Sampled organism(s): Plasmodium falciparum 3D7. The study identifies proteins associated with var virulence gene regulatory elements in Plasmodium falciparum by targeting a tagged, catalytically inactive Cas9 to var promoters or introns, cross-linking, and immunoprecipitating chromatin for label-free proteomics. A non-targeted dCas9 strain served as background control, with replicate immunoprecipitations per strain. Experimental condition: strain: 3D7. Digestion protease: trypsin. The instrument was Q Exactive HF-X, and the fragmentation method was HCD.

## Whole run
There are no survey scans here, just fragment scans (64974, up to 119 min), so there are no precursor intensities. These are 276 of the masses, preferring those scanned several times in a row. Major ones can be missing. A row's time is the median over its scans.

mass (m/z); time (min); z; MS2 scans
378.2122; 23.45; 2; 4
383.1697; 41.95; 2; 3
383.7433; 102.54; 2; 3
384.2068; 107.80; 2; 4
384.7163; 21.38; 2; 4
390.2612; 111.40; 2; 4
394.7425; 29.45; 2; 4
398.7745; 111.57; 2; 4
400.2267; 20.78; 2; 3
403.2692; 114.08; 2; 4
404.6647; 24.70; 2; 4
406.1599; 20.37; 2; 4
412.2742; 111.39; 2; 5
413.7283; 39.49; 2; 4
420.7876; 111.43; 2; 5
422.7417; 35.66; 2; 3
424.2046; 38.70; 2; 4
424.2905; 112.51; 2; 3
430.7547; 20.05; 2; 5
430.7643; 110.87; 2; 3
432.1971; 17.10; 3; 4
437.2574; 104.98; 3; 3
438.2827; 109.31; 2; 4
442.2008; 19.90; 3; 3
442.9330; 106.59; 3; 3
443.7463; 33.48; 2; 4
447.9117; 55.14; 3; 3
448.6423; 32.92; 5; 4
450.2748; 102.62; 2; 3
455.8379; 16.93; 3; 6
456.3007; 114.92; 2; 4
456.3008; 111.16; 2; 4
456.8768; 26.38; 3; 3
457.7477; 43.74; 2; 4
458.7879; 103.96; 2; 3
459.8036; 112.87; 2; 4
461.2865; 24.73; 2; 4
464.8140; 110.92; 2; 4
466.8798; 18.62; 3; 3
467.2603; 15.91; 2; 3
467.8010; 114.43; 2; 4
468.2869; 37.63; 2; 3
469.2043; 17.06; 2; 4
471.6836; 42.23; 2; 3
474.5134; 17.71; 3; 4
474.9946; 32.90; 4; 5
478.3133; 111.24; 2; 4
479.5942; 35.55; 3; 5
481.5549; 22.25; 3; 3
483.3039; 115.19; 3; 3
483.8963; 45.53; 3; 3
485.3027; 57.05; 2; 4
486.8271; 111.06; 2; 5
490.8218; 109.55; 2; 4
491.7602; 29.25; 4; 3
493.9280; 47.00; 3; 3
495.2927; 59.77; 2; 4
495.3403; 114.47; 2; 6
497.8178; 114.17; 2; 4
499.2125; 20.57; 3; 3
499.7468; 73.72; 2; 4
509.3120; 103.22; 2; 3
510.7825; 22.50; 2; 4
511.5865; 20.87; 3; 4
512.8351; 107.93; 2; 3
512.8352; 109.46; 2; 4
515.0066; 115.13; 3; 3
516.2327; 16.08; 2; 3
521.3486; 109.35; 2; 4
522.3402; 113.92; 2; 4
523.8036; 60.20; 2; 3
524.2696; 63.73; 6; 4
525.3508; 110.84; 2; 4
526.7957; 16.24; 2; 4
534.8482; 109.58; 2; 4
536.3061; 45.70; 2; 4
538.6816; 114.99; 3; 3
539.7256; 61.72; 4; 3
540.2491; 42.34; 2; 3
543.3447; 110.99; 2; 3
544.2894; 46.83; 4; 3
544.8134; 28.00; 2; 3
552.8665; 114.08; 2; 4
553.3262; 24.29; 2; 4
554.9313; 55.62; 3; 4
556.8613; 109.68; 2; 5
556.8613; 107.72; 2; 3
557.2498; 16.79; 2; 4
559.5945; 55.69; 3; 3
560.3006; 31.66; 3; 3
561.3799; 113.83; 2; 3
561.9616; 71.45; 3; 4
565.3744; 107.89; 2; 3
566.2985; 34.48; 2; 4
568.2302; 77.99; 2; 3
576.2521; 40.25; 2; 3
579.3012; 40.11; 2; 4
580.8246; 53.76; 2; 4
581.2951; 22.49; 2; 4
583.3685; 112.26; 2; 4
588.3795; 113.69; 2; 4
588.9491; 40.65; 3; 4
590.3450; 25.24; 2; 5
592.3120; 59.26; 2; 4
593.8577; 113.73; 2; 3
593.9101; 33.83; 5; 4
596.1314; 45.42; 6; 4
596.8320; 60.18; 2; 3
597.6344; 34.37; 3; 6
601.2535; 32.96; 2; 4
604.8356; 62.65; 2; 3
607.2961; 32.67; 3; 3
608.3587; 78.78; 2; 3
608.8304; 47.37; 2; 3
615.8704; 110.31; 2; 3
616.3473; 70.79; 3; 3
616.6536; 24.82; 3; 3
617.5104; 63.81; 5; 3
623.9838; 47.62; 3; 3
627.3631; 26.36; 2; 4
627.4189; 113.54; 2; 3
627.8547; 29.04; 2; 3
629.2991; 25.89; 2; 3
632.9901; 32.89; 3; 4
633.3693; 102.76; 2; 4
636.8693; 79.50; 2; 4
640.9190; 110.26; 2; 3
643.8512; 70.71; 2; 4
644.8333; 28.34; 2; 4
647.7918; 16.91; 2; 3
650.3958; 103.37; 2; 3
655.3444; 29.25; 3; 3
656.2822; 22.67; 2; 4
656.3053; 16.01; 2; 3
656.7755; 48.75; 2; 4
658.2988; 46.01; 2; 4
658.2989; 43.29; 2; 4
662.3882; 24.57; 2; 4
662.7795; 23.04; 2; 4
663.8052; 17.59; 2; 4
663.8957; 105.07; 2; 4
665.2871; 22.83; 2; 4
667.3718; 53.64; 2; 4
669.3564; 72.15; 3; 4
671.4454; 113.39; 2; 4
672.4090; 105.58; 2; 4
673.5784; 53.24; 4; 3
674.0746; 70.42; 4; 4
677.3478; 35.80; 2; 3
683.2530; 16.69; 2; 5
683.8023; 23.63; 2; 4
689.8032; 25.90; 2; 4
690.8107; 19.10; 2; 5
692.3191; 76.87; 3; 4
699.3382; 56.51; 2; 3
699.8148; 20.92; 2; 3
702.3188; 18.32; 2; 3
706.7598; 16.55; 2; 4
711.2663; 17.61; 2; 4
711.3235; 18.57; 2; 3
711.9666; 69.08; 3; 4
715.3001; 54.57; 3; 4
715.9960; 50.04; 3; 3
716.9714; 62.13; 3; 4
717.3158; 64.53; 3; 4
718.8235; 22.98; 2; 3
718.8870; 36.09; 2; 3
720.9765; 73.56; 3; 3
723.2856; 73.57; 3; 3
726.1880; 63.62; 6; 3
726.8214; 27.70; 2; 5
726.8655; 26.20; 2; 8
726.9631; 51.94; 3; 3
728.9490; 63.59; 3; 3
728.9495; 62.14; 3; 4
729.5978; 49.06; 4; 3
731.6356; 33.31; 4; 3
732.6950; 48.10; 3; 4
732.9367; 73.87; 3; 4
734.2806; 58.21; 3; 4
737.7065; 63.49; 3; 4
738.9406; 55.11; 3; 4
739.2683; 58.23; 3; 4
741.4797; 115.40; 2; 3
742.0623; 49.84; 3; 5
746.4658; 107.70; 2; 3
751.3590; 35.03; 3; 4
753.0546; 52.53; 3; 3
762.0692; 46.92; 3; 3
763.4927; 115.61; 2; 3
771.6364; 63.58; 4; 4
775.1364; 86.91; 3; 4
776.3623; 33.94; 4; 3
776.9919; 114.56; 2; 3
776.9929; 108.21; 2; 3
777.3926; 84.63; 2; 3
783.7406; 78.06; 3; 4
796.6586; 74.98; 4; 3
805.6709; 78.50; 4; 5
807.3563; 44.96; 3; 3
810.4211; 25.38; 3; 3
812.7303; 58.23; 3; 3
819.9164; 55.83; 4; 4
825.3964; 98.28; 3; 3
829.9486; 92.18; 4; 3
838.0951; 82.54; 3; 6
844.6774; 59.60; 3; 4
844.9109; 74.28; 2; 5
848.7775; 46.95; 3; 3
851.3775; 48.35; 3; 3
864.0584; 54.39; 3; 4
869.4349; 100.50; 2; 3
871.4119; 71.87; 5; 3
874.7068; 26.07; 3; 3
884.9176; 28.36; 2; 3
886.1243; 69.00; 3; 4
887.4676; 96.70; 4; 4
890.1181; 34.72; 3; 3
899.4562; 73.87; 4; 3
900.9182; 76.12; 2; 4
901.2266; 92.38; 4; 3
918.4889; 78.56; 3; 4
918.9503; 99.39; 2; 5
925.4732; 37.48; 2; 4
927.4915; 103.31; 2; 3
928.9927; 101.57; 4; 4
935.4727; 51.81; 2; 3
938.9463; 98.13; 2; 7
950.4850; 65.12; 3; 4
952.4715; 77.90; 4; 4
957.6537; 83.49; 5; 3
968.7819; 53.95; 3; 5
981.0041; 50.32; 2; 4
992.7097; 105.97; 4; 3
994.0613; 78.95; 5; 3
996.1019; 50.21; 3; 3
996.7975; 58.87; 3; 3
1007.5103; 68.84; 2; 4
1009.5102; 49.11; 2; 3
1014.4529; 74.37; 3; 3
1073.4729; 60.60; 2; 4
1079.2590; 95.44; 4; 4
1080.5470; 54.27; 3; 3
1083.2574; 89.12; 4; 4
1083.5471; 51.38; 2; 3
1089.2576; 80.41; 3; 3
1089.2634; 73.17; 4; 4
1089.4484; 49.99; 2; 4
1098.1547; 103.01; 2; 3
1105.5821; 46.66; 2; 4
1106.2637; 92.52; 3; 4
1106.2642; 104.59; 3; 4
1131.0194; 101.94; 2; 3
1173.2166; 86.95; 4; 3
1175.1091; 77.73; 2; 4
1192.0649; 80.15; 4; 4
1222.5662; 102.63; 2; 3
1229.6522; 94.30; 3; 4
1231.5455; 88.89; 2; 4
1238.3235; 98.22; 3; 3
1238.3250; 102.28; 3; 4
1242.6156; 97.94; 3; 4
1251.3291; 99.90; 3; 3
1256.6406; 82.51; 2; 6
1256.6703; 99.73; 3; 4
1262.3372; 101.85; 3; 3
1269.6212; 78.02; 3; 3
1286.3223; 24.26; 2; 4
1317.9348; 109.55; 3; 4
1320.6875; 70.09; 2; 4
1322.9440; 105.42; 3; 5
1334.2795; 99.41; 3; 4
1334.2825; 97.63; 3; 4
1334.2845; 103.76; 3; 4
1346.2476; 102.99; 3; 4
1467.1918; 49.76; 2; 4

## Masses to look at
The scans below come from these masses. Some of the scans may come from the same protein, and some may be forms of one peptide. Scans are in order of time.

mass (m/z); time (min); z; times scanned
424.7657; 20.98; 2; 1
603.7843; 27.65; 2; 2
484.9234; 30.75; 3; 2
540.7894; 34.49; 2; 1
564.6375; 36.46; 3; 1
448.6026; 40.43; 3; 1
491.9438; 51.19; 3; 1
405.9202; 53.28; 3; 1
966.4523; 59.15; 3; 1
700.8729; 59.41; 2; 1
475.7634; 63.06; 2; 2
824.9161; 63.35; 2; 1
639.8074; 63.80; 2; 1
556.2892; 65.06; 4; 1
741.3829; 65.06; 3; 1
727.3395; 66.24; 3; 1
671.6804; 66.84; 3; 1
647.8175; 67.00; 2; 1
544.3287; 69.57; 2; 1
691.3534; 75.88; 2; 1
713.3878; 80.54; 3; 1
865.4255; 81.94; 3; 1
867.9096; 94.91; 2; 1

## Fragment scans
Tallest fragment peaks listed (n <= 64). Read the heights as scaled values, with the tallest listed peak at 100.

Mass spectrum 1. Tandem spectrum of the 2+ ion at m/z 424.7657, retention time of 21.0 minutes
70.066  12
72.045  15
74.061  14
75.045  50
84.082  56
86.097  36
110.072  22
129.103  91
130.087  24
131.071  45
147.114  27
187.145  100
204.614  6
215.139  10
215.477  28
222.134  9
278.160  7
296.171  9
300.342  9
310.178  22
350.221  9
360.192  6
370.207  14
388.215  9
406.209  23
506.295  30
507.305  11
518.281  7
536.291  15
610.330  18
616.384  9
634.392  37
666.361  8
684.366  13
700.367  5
Candidates, best first: {"TIKPVYK": "tentative"}
Annotation:
a2	187.145
y1-H2O	129.103
Imm-K-NH3	84.082
y5	634.392
Imm-L/I	86.097
y4	506.295
y1	147.114
y1-NH3	130.087
y2	310.178
a1	74.061
Imm-P	70.066
b2	215.139
int PVY	360.192

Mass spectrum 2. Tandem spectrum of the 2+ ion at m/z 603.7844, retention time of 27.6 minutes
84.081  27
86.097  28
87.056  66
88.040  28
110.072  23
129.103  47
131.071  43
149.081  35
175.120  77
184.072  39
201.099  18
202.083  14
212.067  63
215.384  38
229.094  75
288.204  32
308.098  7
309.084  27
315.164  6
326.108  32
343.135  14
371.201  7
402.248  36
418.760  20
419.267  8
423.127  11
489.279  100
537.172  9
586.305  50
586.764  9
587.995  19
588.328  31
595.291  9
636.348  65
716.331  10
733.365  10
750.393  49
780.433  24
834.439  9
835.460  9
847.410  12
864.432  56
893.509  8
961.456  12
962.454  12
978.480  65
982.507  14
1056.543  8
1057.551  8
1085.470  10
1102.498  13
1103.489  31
Candidates, best first: {"NNNNNFSNIR": "confident"}
Annotation:
y4	489.279
y1	175.120
b2	229.094
a1	87.056
y8	978.480
y5	636.348
b2-NH3	212.067
y7	864.432
y6	750.393
int SN-H2O	184.072
y3	402.248
b3-NH3	326.108
y2	288.204
Imm-L/I	86.097
a2	201.099
int SN	202.083
b3	343.135
y8-NH3+i	962.454
y8-NH3	961.456
y7-NH3	847.410
y6-NH3	733.365

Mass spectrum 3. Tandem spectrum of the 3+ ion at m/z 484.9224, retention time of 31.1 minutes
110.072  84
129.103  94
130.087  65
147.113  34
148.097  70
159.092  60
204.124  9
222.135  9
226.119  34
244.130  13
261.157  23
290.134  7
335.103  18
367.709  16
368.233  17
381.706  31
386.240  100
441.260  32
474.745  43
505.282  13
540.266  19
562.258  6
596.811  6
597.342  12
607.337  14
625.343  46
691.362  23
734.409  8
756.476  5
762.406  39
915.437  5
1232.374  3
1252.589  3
Candidates, best first: {"RVNAPSHWMLNK": "confident"}
Annotation:
y1-H2O	129.103
Imm-H	110.072
y1-NH3	130.087
Imm-W	159.092
b6	625.343
b8²⁺	474.745
b7	762.406
y1	147.113
b4	441.260
b7²⁺	381.706
y2	261.157
y5	691.362
b9²⁺	540.266
b6-H2O	607.337
y4	505.282
y2-NH3	244.130
a7	734.409
b10²⁺	596.811

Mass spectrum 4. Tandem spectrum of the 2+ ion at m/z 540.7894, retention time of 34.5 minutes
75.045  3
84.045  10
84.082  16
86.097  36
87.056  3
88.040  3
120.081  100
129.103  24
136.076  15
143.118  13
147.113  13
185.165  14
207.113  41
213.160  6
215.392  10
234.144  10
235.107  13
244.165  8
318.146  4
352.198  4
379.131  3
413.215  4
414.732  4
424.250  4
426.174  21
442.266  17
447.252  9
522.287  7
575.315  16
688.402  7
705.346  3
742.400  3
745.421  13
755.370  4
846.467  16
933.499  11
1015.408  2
Candidates, best first: {"FSTGIQNVSK": "confident"}
Annotation:
Imm-F	120.081
a2	207.113
Imm-L/I	86.097
y1-H2O	129.103
y5	575.315
Imm-K-NH3	84.082
y8	846.467
y1	147.113
y7	745.421
b2	235.107
y9	933.499
Imm-Q-NH3	84.045
y2	234.144
y4	447.252
y6	688.402
y8-H2O²⁺	414.732
b3-H2O	318.146
int GIQN	413.215
Imm-N	87.056

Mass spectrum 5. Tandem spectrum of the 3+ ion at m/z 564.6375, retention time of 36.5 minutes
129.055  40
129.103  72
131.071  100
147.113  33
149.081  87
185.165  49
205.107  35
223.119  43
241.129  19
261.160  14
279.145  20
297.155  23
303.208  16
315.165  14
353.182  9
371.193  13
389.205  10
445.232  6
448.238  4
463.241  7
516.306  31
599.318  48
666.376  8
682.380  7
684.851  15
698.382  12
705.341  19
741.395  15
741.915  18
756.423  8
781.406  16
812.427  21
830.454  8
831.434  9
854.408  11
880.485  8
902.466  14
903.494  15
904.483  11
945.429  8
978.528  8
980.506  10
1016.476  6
Candidates, best first: {"RVVEDVNVDYDIKK": "fairly confident"}
Annotation:
y1-H2O	129.103
b5	599.318
y1	147.113
b7	812.427
y6	781.406
b6	698.382
y5	666.376
y7	880.485

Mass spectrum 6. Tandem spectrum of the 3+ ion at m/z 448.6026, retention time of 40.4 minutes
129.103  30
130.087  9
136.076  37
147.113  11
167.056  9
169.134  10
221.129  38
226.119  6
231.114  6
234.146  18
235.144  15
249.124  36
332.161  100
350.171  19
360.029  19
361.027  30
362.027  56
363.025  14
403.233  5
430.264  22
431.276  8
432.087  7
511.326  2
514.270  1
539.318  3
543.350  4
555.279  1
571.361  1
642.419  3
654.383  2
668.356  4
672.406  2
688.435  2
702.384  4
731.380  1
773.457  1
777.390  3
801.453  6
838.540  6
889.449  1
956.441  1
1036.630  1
Candidates, best first: {"YVDKPVVIPVSK": "confident"}
Annotation:
Imm-Y	136.076
y1-H2O	129.103
y4	430.264
a3	350.171
y2	234.146
a2	235.144
y1	147.113
y1-NH3	130.087
y8	838.540
b7	801.453
b6	702.384
y5	543.350
y6	642.419
precursor²⁺	672.406
a7	773.457

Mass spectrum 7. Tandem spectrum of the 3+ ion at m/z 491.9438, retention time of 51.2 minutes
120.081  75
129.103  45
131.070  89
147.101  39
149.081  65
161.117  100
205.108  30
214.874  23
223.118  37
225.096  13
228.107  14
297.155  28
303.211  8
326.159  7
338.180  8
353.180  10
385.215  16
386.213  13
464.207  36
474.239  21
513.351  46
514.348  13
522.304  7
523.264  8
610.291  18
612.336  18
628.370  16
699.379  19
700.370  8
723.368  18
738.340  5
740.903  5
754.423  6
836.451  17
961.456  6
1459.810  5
Candidates, best first: {"RLDLNSFDPIKR": "confident"}
Annotation:
Imm-F	120.081
y4	513.351
b6	699.379
b5	612.336
y5	628.370
b3	385.215
y2	303.211
b8	961.456

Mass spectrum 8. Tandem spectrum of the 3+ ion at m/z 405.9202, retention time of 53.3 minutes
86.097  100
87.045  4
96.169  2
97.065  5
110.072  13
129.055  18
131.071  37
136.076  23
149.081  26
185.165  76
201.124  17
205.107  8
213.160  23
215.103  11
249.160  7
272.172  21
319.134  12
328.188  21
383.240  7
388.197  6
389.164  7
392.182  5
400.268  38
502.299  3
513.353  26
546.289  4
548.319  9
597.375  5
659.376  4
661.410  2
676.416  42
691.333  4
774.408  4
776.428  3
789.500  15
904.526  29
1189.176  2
Candidates, best first: {"VLVDIYIPRK": "confident"}
Annotation:
Imm-L/I	86.097
a2	185.165
y5	676.416
y3	400.268
y7	904.526
y4	513.353
Imm-Y	136.076
b2	213.160
int LVD	328.188
y6	789.500
int VD	215.103
y3-NH3	383.240
int DIY	392.182
y8²⁺	502.299

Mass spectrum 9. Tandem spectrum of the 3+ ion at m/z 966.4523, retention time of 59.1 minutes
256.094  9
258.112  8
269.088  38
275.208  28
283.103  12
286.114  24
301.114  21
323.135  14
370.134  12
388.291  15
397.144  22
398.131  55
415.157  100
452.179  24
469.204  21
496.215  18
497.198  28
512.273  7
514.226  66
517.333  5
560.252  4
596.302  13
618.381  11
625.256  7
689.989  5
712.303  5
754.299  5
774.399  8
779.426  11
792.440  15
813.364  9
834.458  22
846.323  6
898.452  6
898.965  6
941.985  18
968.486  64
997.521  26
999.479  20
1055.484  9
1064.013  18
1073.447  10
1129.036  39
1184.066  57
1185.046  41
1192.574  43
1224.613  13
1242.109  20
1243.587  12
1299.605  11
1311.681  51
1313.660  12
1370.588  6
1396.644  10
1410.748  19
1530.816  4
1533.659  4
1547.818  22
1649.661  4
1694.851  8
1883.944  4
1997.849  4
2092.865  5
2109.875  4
Candidates, best first: {"[Acetyl]-SGNNVQEEDSTFHVSNLYSETEIKK": "confident"}
Annotation:
b4	415.157
b5	514.226
y20-NH3²⁺	1184.066
b4-NH3	398.131
y11	1311.681
y20²⁺	1192.574
y2	275.208
b5-NH3	497.198
y8	997.521
int GNN	286.114
y7	834.458
b4-H2O	397.144
y13	1547.818
b3	301.114
y21²⁺	1242.109
y17²⁺	999.479
y12	1410.748
y18²⁺	1064.013
b5-H2O	496.215
y16²⁺	941.985
y3	388.291
b3-H2O	283.103
y5	618.381
y18-NH3²⁺	1055.484
y13²⁺	774.399
y14	1694.851
b6-NH3	625.256
y15²⁺	898.452
b7-NH3	754.299
y4	517.333

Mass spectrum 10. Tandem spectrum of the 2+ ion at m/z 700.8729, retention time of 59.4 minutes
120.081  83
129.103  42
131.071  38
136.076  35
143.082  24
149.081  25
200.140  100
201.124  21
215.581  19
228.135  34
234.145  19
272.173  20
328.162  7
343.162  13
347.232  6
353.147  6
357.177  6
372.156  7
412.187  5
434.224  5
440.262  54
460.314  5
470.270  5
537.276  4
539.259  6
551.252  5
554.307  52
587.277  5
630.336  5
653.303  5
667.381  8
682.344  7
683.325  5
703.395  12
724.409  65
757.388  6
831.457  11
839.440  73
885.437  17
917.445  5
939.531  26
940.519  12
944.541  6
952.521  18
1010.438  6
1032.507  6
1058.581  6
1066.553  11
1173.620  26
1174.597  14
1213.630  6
Candidates, best first: {"NIDNLQNELLSK": "confident"}
Annotation:
a2	200.140
y1-H2O	129.103
b2	228.135
y10	1173.620
y2	234.145
b3	343.162
y6	703.395
y7	831.457
int NEL	357.177
y3	347.232
y9	1058.581
y8	944.541
y4	460.314

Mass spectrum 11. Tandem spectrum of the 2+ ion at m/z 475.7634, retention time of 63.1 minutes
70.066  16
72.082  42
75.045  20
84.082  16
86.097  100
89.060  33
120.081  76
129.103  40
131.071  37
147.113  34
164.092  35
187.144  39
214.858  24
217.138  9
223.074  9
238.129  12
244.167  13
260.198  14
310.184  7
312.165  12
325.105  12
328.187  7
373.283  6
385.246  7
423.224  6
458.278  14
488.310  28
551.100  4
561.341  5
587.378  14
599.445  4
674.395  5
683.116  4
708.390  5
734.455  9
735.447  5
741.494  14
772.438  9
Candidates, best first: {"ESFVDIIK": "confident"}
Annotation:
Imm-L/I	86.097
Imm-F	120.081
Imm-V	72.082
y1-H2O	129.103
y1	147.113
y4	488.310
Imm-K-NH3	84.082
y5	587.378
y2	260.198
y6	734.455
int VDI	328.187
y3	373.283

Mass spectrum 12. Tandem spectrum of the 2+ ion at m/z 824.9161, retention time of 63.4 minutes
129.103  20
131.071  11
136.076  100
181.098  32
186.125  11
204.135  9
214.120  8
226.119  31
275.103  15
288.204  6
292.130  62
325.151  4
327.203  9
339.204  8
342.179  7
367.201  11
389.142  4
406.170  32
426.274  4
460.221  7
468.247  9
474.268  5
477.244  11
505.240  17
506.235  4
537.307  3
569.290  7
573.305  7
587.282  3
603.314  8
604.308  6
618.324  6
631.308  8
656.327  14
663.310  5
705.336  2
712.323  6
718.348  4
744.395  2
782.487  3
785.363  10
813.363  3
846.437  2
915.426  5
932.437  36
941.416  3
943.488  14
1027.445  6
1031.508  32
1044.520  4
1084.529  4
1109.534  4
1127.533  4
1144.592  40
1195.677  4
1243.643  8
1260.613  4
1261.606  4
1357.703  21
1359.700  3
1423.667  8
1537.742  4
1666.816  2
Candidates, best first: {"YQNVLVFESTTYGK": "confident"}
Annotation:
Imm-Y	136.076
b2	292.130
y10	1144.592
y8	932.437
b3	406.170
y9	1031.508
y12	1357.703
y1-H2O	129.103
b4	505.240
b2-NH3	275.103
y6	656.327
y2-H2O	186.125
a4	477.244
y3	367.201
y7	785.363
y2	204.135
int NVL	327.203
y4	468.247
y11	1243.643
int NV	214.120
int QNV	342.179
y5	569.290
b5	618.324
y8-NH3	915.426
b3-NH3	389.142
int NVLV	426.274

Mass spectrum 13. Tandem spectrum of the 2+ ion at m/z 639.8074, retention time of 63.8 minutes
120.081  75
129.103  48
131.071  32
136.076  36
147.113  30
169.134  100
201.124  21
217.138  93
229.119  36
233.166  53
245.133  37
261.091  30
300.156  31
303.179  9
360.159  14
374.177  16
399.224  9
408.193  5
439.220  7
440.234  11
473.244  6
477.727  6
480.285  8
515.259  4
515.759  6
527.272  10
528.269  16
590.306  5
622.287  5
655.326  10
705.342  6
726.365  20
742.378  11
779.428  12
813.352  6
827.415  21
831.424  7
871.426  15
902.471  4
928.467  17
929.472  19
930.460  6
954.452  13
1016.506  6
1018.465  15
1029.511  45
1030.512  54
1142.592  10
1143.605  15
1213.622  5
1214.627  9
Candidates, best first: {"FLM[Oxidation]EFDYAVK": "confident"}
Annotation:
Imm-F	120.081
a2	233.166
y1-H2O	129.103
Imm-Y	136.076
y1	147.113
y8	1018.465
y7	871.426
y6	742.378
y4	480.285
b4-CH4SO	473.244
b3	408.193

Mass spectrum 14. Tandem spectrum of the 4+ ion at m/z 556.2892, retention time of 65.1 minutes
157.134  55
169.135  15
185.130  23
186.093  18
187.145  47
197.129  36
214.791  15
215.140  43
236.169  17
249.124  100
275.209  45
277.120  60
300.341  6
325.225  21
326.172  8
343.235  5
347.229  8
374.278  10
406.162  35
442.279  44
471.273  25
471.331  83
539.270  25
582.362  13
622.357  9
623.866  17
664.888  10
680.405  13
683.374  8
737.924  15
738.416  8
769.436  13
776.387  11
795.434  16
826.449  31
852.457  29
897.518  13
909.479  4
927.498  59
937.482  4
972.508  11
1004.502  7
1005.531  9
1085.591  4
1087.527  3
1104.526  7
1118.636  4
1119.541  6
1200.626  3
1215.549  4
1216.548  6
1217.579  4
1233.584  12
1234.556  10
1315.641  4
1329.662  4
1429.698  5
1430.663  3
Candidates, best first: {"FEELNDDLFRETLEPVKK": "confident"}
Annotation:
a2	249.124
y4	471.331
b2	277.120
int TL-CO	187.145
y2	275.209
int TL	215.140
int PV	197.129
b3	406.162
y14²⁺	852.457
int PVK	325.225
y10²⁺	623.866
y4²⁺	236.169
y13²⁺	795.434
int PV-CO	169.135
y12²⁺	737.924
y11²⁺	680.405
y5-H2O	582.362
y3	374.278
int EPV	326.172

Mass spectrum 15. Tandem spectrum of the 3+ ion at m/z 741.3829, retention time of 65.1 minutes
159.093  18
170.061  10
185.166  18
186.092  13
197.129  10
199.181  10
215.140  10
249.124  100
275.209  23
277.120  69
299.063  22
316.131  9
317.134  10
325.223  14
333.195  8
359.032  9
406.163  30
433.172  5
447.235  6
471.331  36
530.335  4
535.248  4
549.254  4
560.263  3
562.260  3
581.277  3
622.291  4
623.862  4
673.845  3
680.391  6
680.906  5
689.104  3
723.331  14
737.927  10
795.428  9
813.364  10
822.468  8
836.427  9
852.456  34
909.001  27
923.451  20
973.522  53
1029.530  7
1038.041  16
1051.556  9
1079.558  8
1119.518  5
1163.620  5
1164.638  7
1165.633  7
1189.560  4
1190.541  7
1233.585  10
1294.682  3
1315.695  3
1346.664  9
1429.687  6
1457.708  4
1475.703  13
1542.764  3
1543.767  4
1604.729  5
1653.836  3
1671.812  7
The same neutral mass as scan 14, in a different charge state and at about the same time. Shared peaks include scan 14's b2, b3, y2, y4, y10²⁺, y12²⁺, y13²⁺ and y14²⁺.
Candidates, best first: {"FEELNDDLFRETLEPVKK": "confident"}
Annotation:
a2	249.124
b2	277.120
y16²⁺	973.522
y4	471.331
y14²⁺	852.456
b3	406.163
y15²⁺	909.001
y2	275.209
y17²⁺	1038.041
int PVK	325.223
int TL	215.140
int PV	197.129
y12²⁺	737.927
y13²⁺	795.428
y10²⁺	623.862

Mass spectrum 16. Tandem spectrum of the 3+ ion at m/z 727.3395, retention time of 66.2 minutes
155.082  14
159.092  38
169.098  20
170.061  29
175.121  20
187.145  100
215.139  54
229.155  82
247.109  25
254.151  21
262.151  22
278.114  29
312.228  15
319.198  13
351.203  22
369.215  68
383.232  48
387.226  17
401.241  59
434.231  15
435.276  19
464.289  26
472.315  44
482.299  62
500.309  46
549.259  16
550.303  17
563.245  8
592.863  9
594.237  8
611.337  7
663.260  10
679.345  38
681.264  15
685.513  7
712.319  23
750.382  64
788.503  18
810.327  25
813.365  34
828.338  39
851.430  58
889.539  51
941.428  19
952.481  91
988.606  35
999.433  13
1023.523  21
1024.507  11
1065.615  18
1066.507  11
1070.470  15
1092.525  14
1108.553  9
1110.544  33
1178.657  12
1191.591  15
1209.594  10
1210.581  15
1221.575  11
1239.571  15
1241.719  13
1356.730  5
Candidates, best first: {"NNHNNSFLESATTAEDFLR": "confident"}
Annotation:
y8	952.481
y6	750.382
y7	851.430
b7	828.338
y5	679.345
y10	1110.544
b7-H2O	810.327
y9	1023.523
y1	175.121
b8	941.428
y3	435.276
y4	550.303
b6	681.264
y11	1239.571
b9	1070.470
y10-H2O	1092.525
y11-H2O	1221.575
b6-H2O	663.260
b5	594.237

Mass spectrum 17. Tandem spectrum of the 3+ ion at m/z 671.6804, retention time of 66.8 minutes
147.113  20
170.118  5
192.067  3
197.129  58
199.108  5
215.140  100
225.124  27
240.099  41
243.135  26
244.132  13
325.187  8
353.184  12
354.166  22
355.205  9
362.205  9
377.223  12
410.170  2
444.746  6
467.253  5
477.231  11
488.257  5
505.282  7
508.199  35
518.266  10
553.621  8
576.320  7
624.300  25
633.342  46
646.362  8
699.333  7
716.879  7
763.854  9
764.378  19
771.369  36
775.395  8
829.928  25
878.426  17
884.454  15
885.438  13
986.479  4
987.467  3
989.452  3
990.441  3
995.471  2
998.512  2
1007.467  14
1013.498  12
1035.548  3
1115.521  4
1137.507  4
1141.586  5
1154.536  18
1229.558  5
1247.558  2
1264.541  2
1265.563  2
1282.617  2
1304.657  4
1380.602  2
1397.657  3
Candidates, best first: no peptide assigned

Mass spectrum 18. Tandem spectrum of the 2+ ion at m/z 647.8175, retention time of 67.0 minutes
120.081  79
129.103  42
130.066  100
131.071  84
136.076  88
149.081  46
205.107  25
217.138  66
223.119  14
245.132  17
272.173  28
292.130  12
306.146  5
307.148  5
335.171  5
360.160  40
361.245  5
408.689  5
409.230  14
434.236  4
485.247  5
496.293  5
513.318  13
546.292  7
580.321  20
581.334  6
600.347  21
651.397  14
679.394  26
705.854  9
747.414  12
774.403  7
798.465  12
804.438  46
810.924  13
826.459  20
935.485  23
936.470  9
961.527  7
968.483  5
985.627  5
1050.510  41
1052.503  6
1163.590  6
Candidates, best first: {"MLDMGFSPQIR": "confident"}
Annotation:
Imm-F	120.081
a2	217.138
y7	804.438
y9	1050.510
b3	360.160
y8	935.485
y5	600.347
b2	245.132
y4	513.318
y6	747.414
int GFS	292.130
y10	1163.590
y4-NH3	496.293

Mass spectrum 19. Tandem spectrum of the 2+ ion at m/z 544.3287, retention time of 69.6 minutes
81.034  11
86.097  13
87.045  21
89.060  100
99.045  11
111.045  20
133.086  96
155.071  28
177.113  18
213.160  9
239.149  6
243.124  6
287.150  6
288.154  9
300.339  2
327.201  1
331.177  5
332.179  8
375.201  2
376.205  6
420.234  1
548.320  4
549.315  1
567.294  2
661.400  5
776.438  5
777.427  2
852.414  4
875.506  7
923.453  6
Compared with scan 8, the neutral mass is about 128.10 Da lighter. Recurring here: that scan's b2. Moved by the same mass: scan 8's y5 to 548.320 (y4 here), y6 to 661.400 (y5 here), y7 to 776.438 (y6 here).
Candidates, best first: {"VLVDIYIPR": "fairly confident"}
Annotation:
Imm-L/I	86.097
b2	213.160
y7	875.506
y6	776.438
y5	661.400
y4	548.320

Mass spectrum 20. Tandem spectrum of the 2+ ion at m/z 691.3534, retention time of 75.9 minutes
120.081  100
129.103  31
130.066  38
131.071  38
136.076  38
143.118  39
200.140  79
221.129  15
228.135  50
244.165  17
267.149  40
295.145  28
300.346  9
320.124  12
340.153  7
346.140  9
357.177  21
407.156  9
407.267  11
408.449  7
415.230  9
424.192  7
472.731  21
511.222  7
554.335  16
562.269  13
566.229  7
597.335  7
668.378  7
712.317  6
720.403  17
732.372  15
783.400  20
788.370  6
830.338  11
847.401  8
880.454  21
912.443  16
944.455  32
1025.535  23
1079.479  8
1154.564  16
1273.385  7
Candidates, best first: {"NLEIENDFFIK": "confident"}
Annotation:
Imm-F	120.081
a2	200.140
b2	228.135
int FF-CO	267.149
y1-H2O	129.103
int FF	295.145
y8	1025.535
b3	357.177
y6	783.400
y7	912.443
y9	1154.564
y4	554.335
y3	407.267
b3-NH3	340.153

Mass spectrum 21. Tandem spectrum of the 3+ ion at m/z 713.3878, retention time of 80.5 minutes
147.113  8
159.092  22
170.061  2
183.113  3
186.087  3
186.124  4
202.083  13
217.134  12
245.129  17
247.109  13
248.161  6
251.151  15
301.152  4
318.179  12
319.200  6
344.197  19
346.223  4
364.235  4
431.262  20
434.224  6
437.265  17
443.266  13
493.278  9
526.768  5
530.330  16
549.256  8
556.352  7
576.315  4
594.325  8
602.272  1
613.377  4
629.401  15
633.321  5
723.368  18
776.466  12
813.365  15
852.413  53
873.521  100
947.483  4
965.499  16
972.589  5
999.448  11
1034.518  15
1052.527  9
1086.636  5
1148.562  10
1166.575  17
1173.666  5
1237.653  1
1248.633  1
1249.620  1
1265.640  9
Candidates, best first: {"HLLETEELSNVPFVVLGNK": "confident"}
Annotation:
y8	873.521
b7	852.413
y4	431.262
int VPF	344.197
b6	723.368
b10	1166.575
y8²⁺	437.265
int PF	245.129
y5	530.330
b8	965.499
y6	629.401
b9-H2O	1034.518
b2	251.151
int SN	202.083
int VPFV	443.266
y3	318.179
y7	776.466
int PF-CO	217.134
b10-H2O	1148.562
b9	1052.527
b11	1265.640
b4	493.278
y1	147.113
b5	594.325
int PFVVL	556.352
b11²⁺	633.321
y9	972.589
b9²⁺	526.768
y10	1086.636
y11	1173.666
b3	364.235
b8-H2O	947.483
b5-H2O	576.315
y3-NH3	301.152
b3-H2O	346.223

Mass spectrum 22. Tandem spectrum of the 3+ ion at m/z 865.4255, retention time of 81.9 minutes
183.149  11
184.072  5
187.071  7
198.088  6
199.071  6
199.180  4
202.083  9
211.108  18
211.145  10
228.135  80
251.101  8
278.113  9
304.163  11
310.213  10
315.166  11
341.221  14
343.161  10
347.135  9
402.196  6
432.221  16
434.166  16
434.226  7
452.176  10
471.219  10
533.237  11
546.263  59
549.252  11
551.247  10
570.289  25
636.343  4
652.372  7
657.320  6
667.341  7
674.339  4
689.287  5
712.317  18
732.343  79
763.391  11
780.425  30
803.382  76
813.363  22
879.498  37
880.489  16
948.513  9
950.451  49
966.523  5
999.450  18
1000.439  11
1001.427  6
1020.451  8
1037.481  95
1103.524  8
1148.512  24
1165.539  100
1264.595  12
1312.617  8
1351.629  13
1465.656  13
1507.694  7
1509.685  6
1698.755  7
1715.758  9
Candidates, best first: {"VQLNDPIVSYNSVQSFAWNQER": "confident"}
Annotation:
y9	1165.539
y8	1037.481
b2	228.135
y5	732.343
y6	803.382
y4	546.263
y7	950.451
b8	879.498
b7	780.425
b5	570.289
y9-NH3	1148.512
b2-NH3	211.108
y3	432.221
b3	341.221
y11	1351.629
y10	1264.595
int PI-CO	183.149
b7-NH3	763.391
y2	304.163
int SVQ	315.166
int LND	343.161
int SYNS	452.176
int QLND	471.219
int PIV	310.213
int PI	211.145
b9-H2O	948.513
y14	1715.758
int NS	202.083
int YN	278.113
int SY	251.101
y8-NH3	1020.451
b6	667.341
y14-NH3	1698.755
y6²⁺	402.196
b9	966.523
int NS-H2O	184.072

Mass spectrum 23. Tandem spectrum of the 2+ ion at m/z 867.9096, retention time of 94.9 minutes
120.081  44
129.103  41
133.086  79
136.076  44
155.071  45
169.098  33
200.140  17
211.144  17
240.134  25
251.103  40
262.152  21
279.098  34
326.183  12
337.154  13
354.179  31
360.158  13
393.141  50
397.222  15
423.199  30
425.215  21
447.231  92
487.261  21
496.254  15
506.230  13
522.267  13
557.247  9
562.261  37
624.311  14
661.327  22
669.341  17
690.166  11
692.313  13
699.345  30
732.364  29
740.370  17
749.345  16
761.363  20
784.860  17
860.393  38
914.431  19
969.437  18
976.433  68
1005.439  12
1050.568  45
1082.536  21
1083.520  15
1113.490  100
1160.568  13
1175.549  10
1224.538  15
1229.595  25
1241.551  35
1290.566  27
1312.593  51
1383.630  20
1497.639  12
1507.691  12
Candidates, best first: {"DYNIFLNDAFNNFK": "confident"}
Annotation:
b3	393.141
Imm-F	120.081
Imm-Y	136.076
y1-H2O	129.103
a2	251.103
b2	279.098
y10	1229.595
y9	1082.536
y8	969.437
y5	669.341
y6	740.370
b6-NH3	749.345
y4	522.267
b4	506.230

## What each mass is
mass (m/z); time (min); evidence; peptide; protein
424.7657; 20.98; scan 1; TIKPVYK (uncertain); Inner membrane complex protein 1f, putative (A0A5K1K988), if the peptide is right
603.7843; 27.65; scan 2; NNNNNFSNIR; RNA-binding protein, putative (Q8IIQ7)
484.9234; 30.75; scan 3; RVNAPSHWMLNK; 40S ribosomal protein S4 (Q8IIU8)
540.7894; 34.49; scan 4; FSTGIQNVSK; TPI
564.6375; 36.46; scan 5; RVVEDVNVDYDIKK; SNF2 helicase, putative (C6KT82)
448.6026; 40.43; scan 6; YVDKPVVIPVSK; Inner membrane complex protein 1f, putative (A0A5K1K988)
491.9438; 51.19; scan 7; RLDLNSFDPIKR; Inner membrane complex protein 1f, putative (A0A5K1K988)
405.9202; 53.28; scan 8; VLVDIYIPRK; 40S ribosomal protein S21 (Q8IHS5)
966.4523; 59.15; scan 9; [Acetyl]-SGNNVQEEDSTFHVSNLYSETEIKK; SPC25
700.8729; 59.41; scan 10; NIDNLQNELLSK; Regulator of chromosome condensation-PP1-interacting protein (Q8I2V4)
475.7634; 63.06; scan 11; ESFVDIIK; TPI
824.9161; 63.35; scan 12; YQNVLVFESTTYGK; Spermidine synthase (Q8II73)
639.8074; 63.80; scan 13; FLM[Oxidation]EFDYAVK; Rhoptry-associated protein 3 (Q8I485)
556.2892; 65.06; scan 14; FEELNDDLFRETLEPVKK; Endoplasmic reticulum chaperone BIP (Q8I2X4)
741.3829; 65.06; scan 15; FEELNDDLFRETLEPVKK; Endoplasmic reticulum chaperone BIP (Q8I2X4)
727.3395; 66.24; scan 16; NNHNNSFLESATTAEDFLR; SNF2 helicase, putative (C6KT82)
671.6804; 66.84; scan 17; unassigned; -
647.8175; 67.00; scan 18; MLDMGFSPQIR; RNA helicase (Q8IAU1)
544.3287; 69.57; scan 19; VLVDIYIPR; 40S ribosomal protein S21 (Q8IHS5)
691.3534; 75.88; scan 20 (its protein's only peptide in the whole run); NLEIENDFFIK; Uncharacterized protein (Q8ILN0) (rests on one peptide)
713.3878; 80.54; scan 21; HLLETEELSNVPFVVLGNK; Small GTP-binding protein sar1 (Q8I1S0)
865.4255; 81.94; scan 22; VQLNDPIVSYNSVQSFAWNQER; Calcyclin-binding protein (Q8I542)
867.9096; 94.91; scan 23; DYNIFLNDAFNNFK; Uncharacterized protein (Q8IJN6)

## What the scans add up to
- Scans 4 and 11: 2 peptides of Triosephosphate isomerase (TPI, Q7KQM0). These scans cover residues 59-68 and 238-245 of its 248 residues.
- Scans 5 and 16: 2 peptides of SNF2 helicase, putative (PF3D7_0624600, C6KT82). These scans cover residues 2290-2308 and 2560-2573 of its 2719 residues.
- Scans 6 and 7: 2 peptides of Inner membrane complex protein 1f, putative (PF3D7_1351700, A0A5K1K988). These scans cover residues 798-809 and 858-869 of its 1318 residues. Scan 1 may belong here too.
- Scans 8 and 19: 2 peptides of 40S ribosomal protein S21 (PF3D7_1144000, Q8IHS5). These scans cover residues 7-16 of its 82 residues.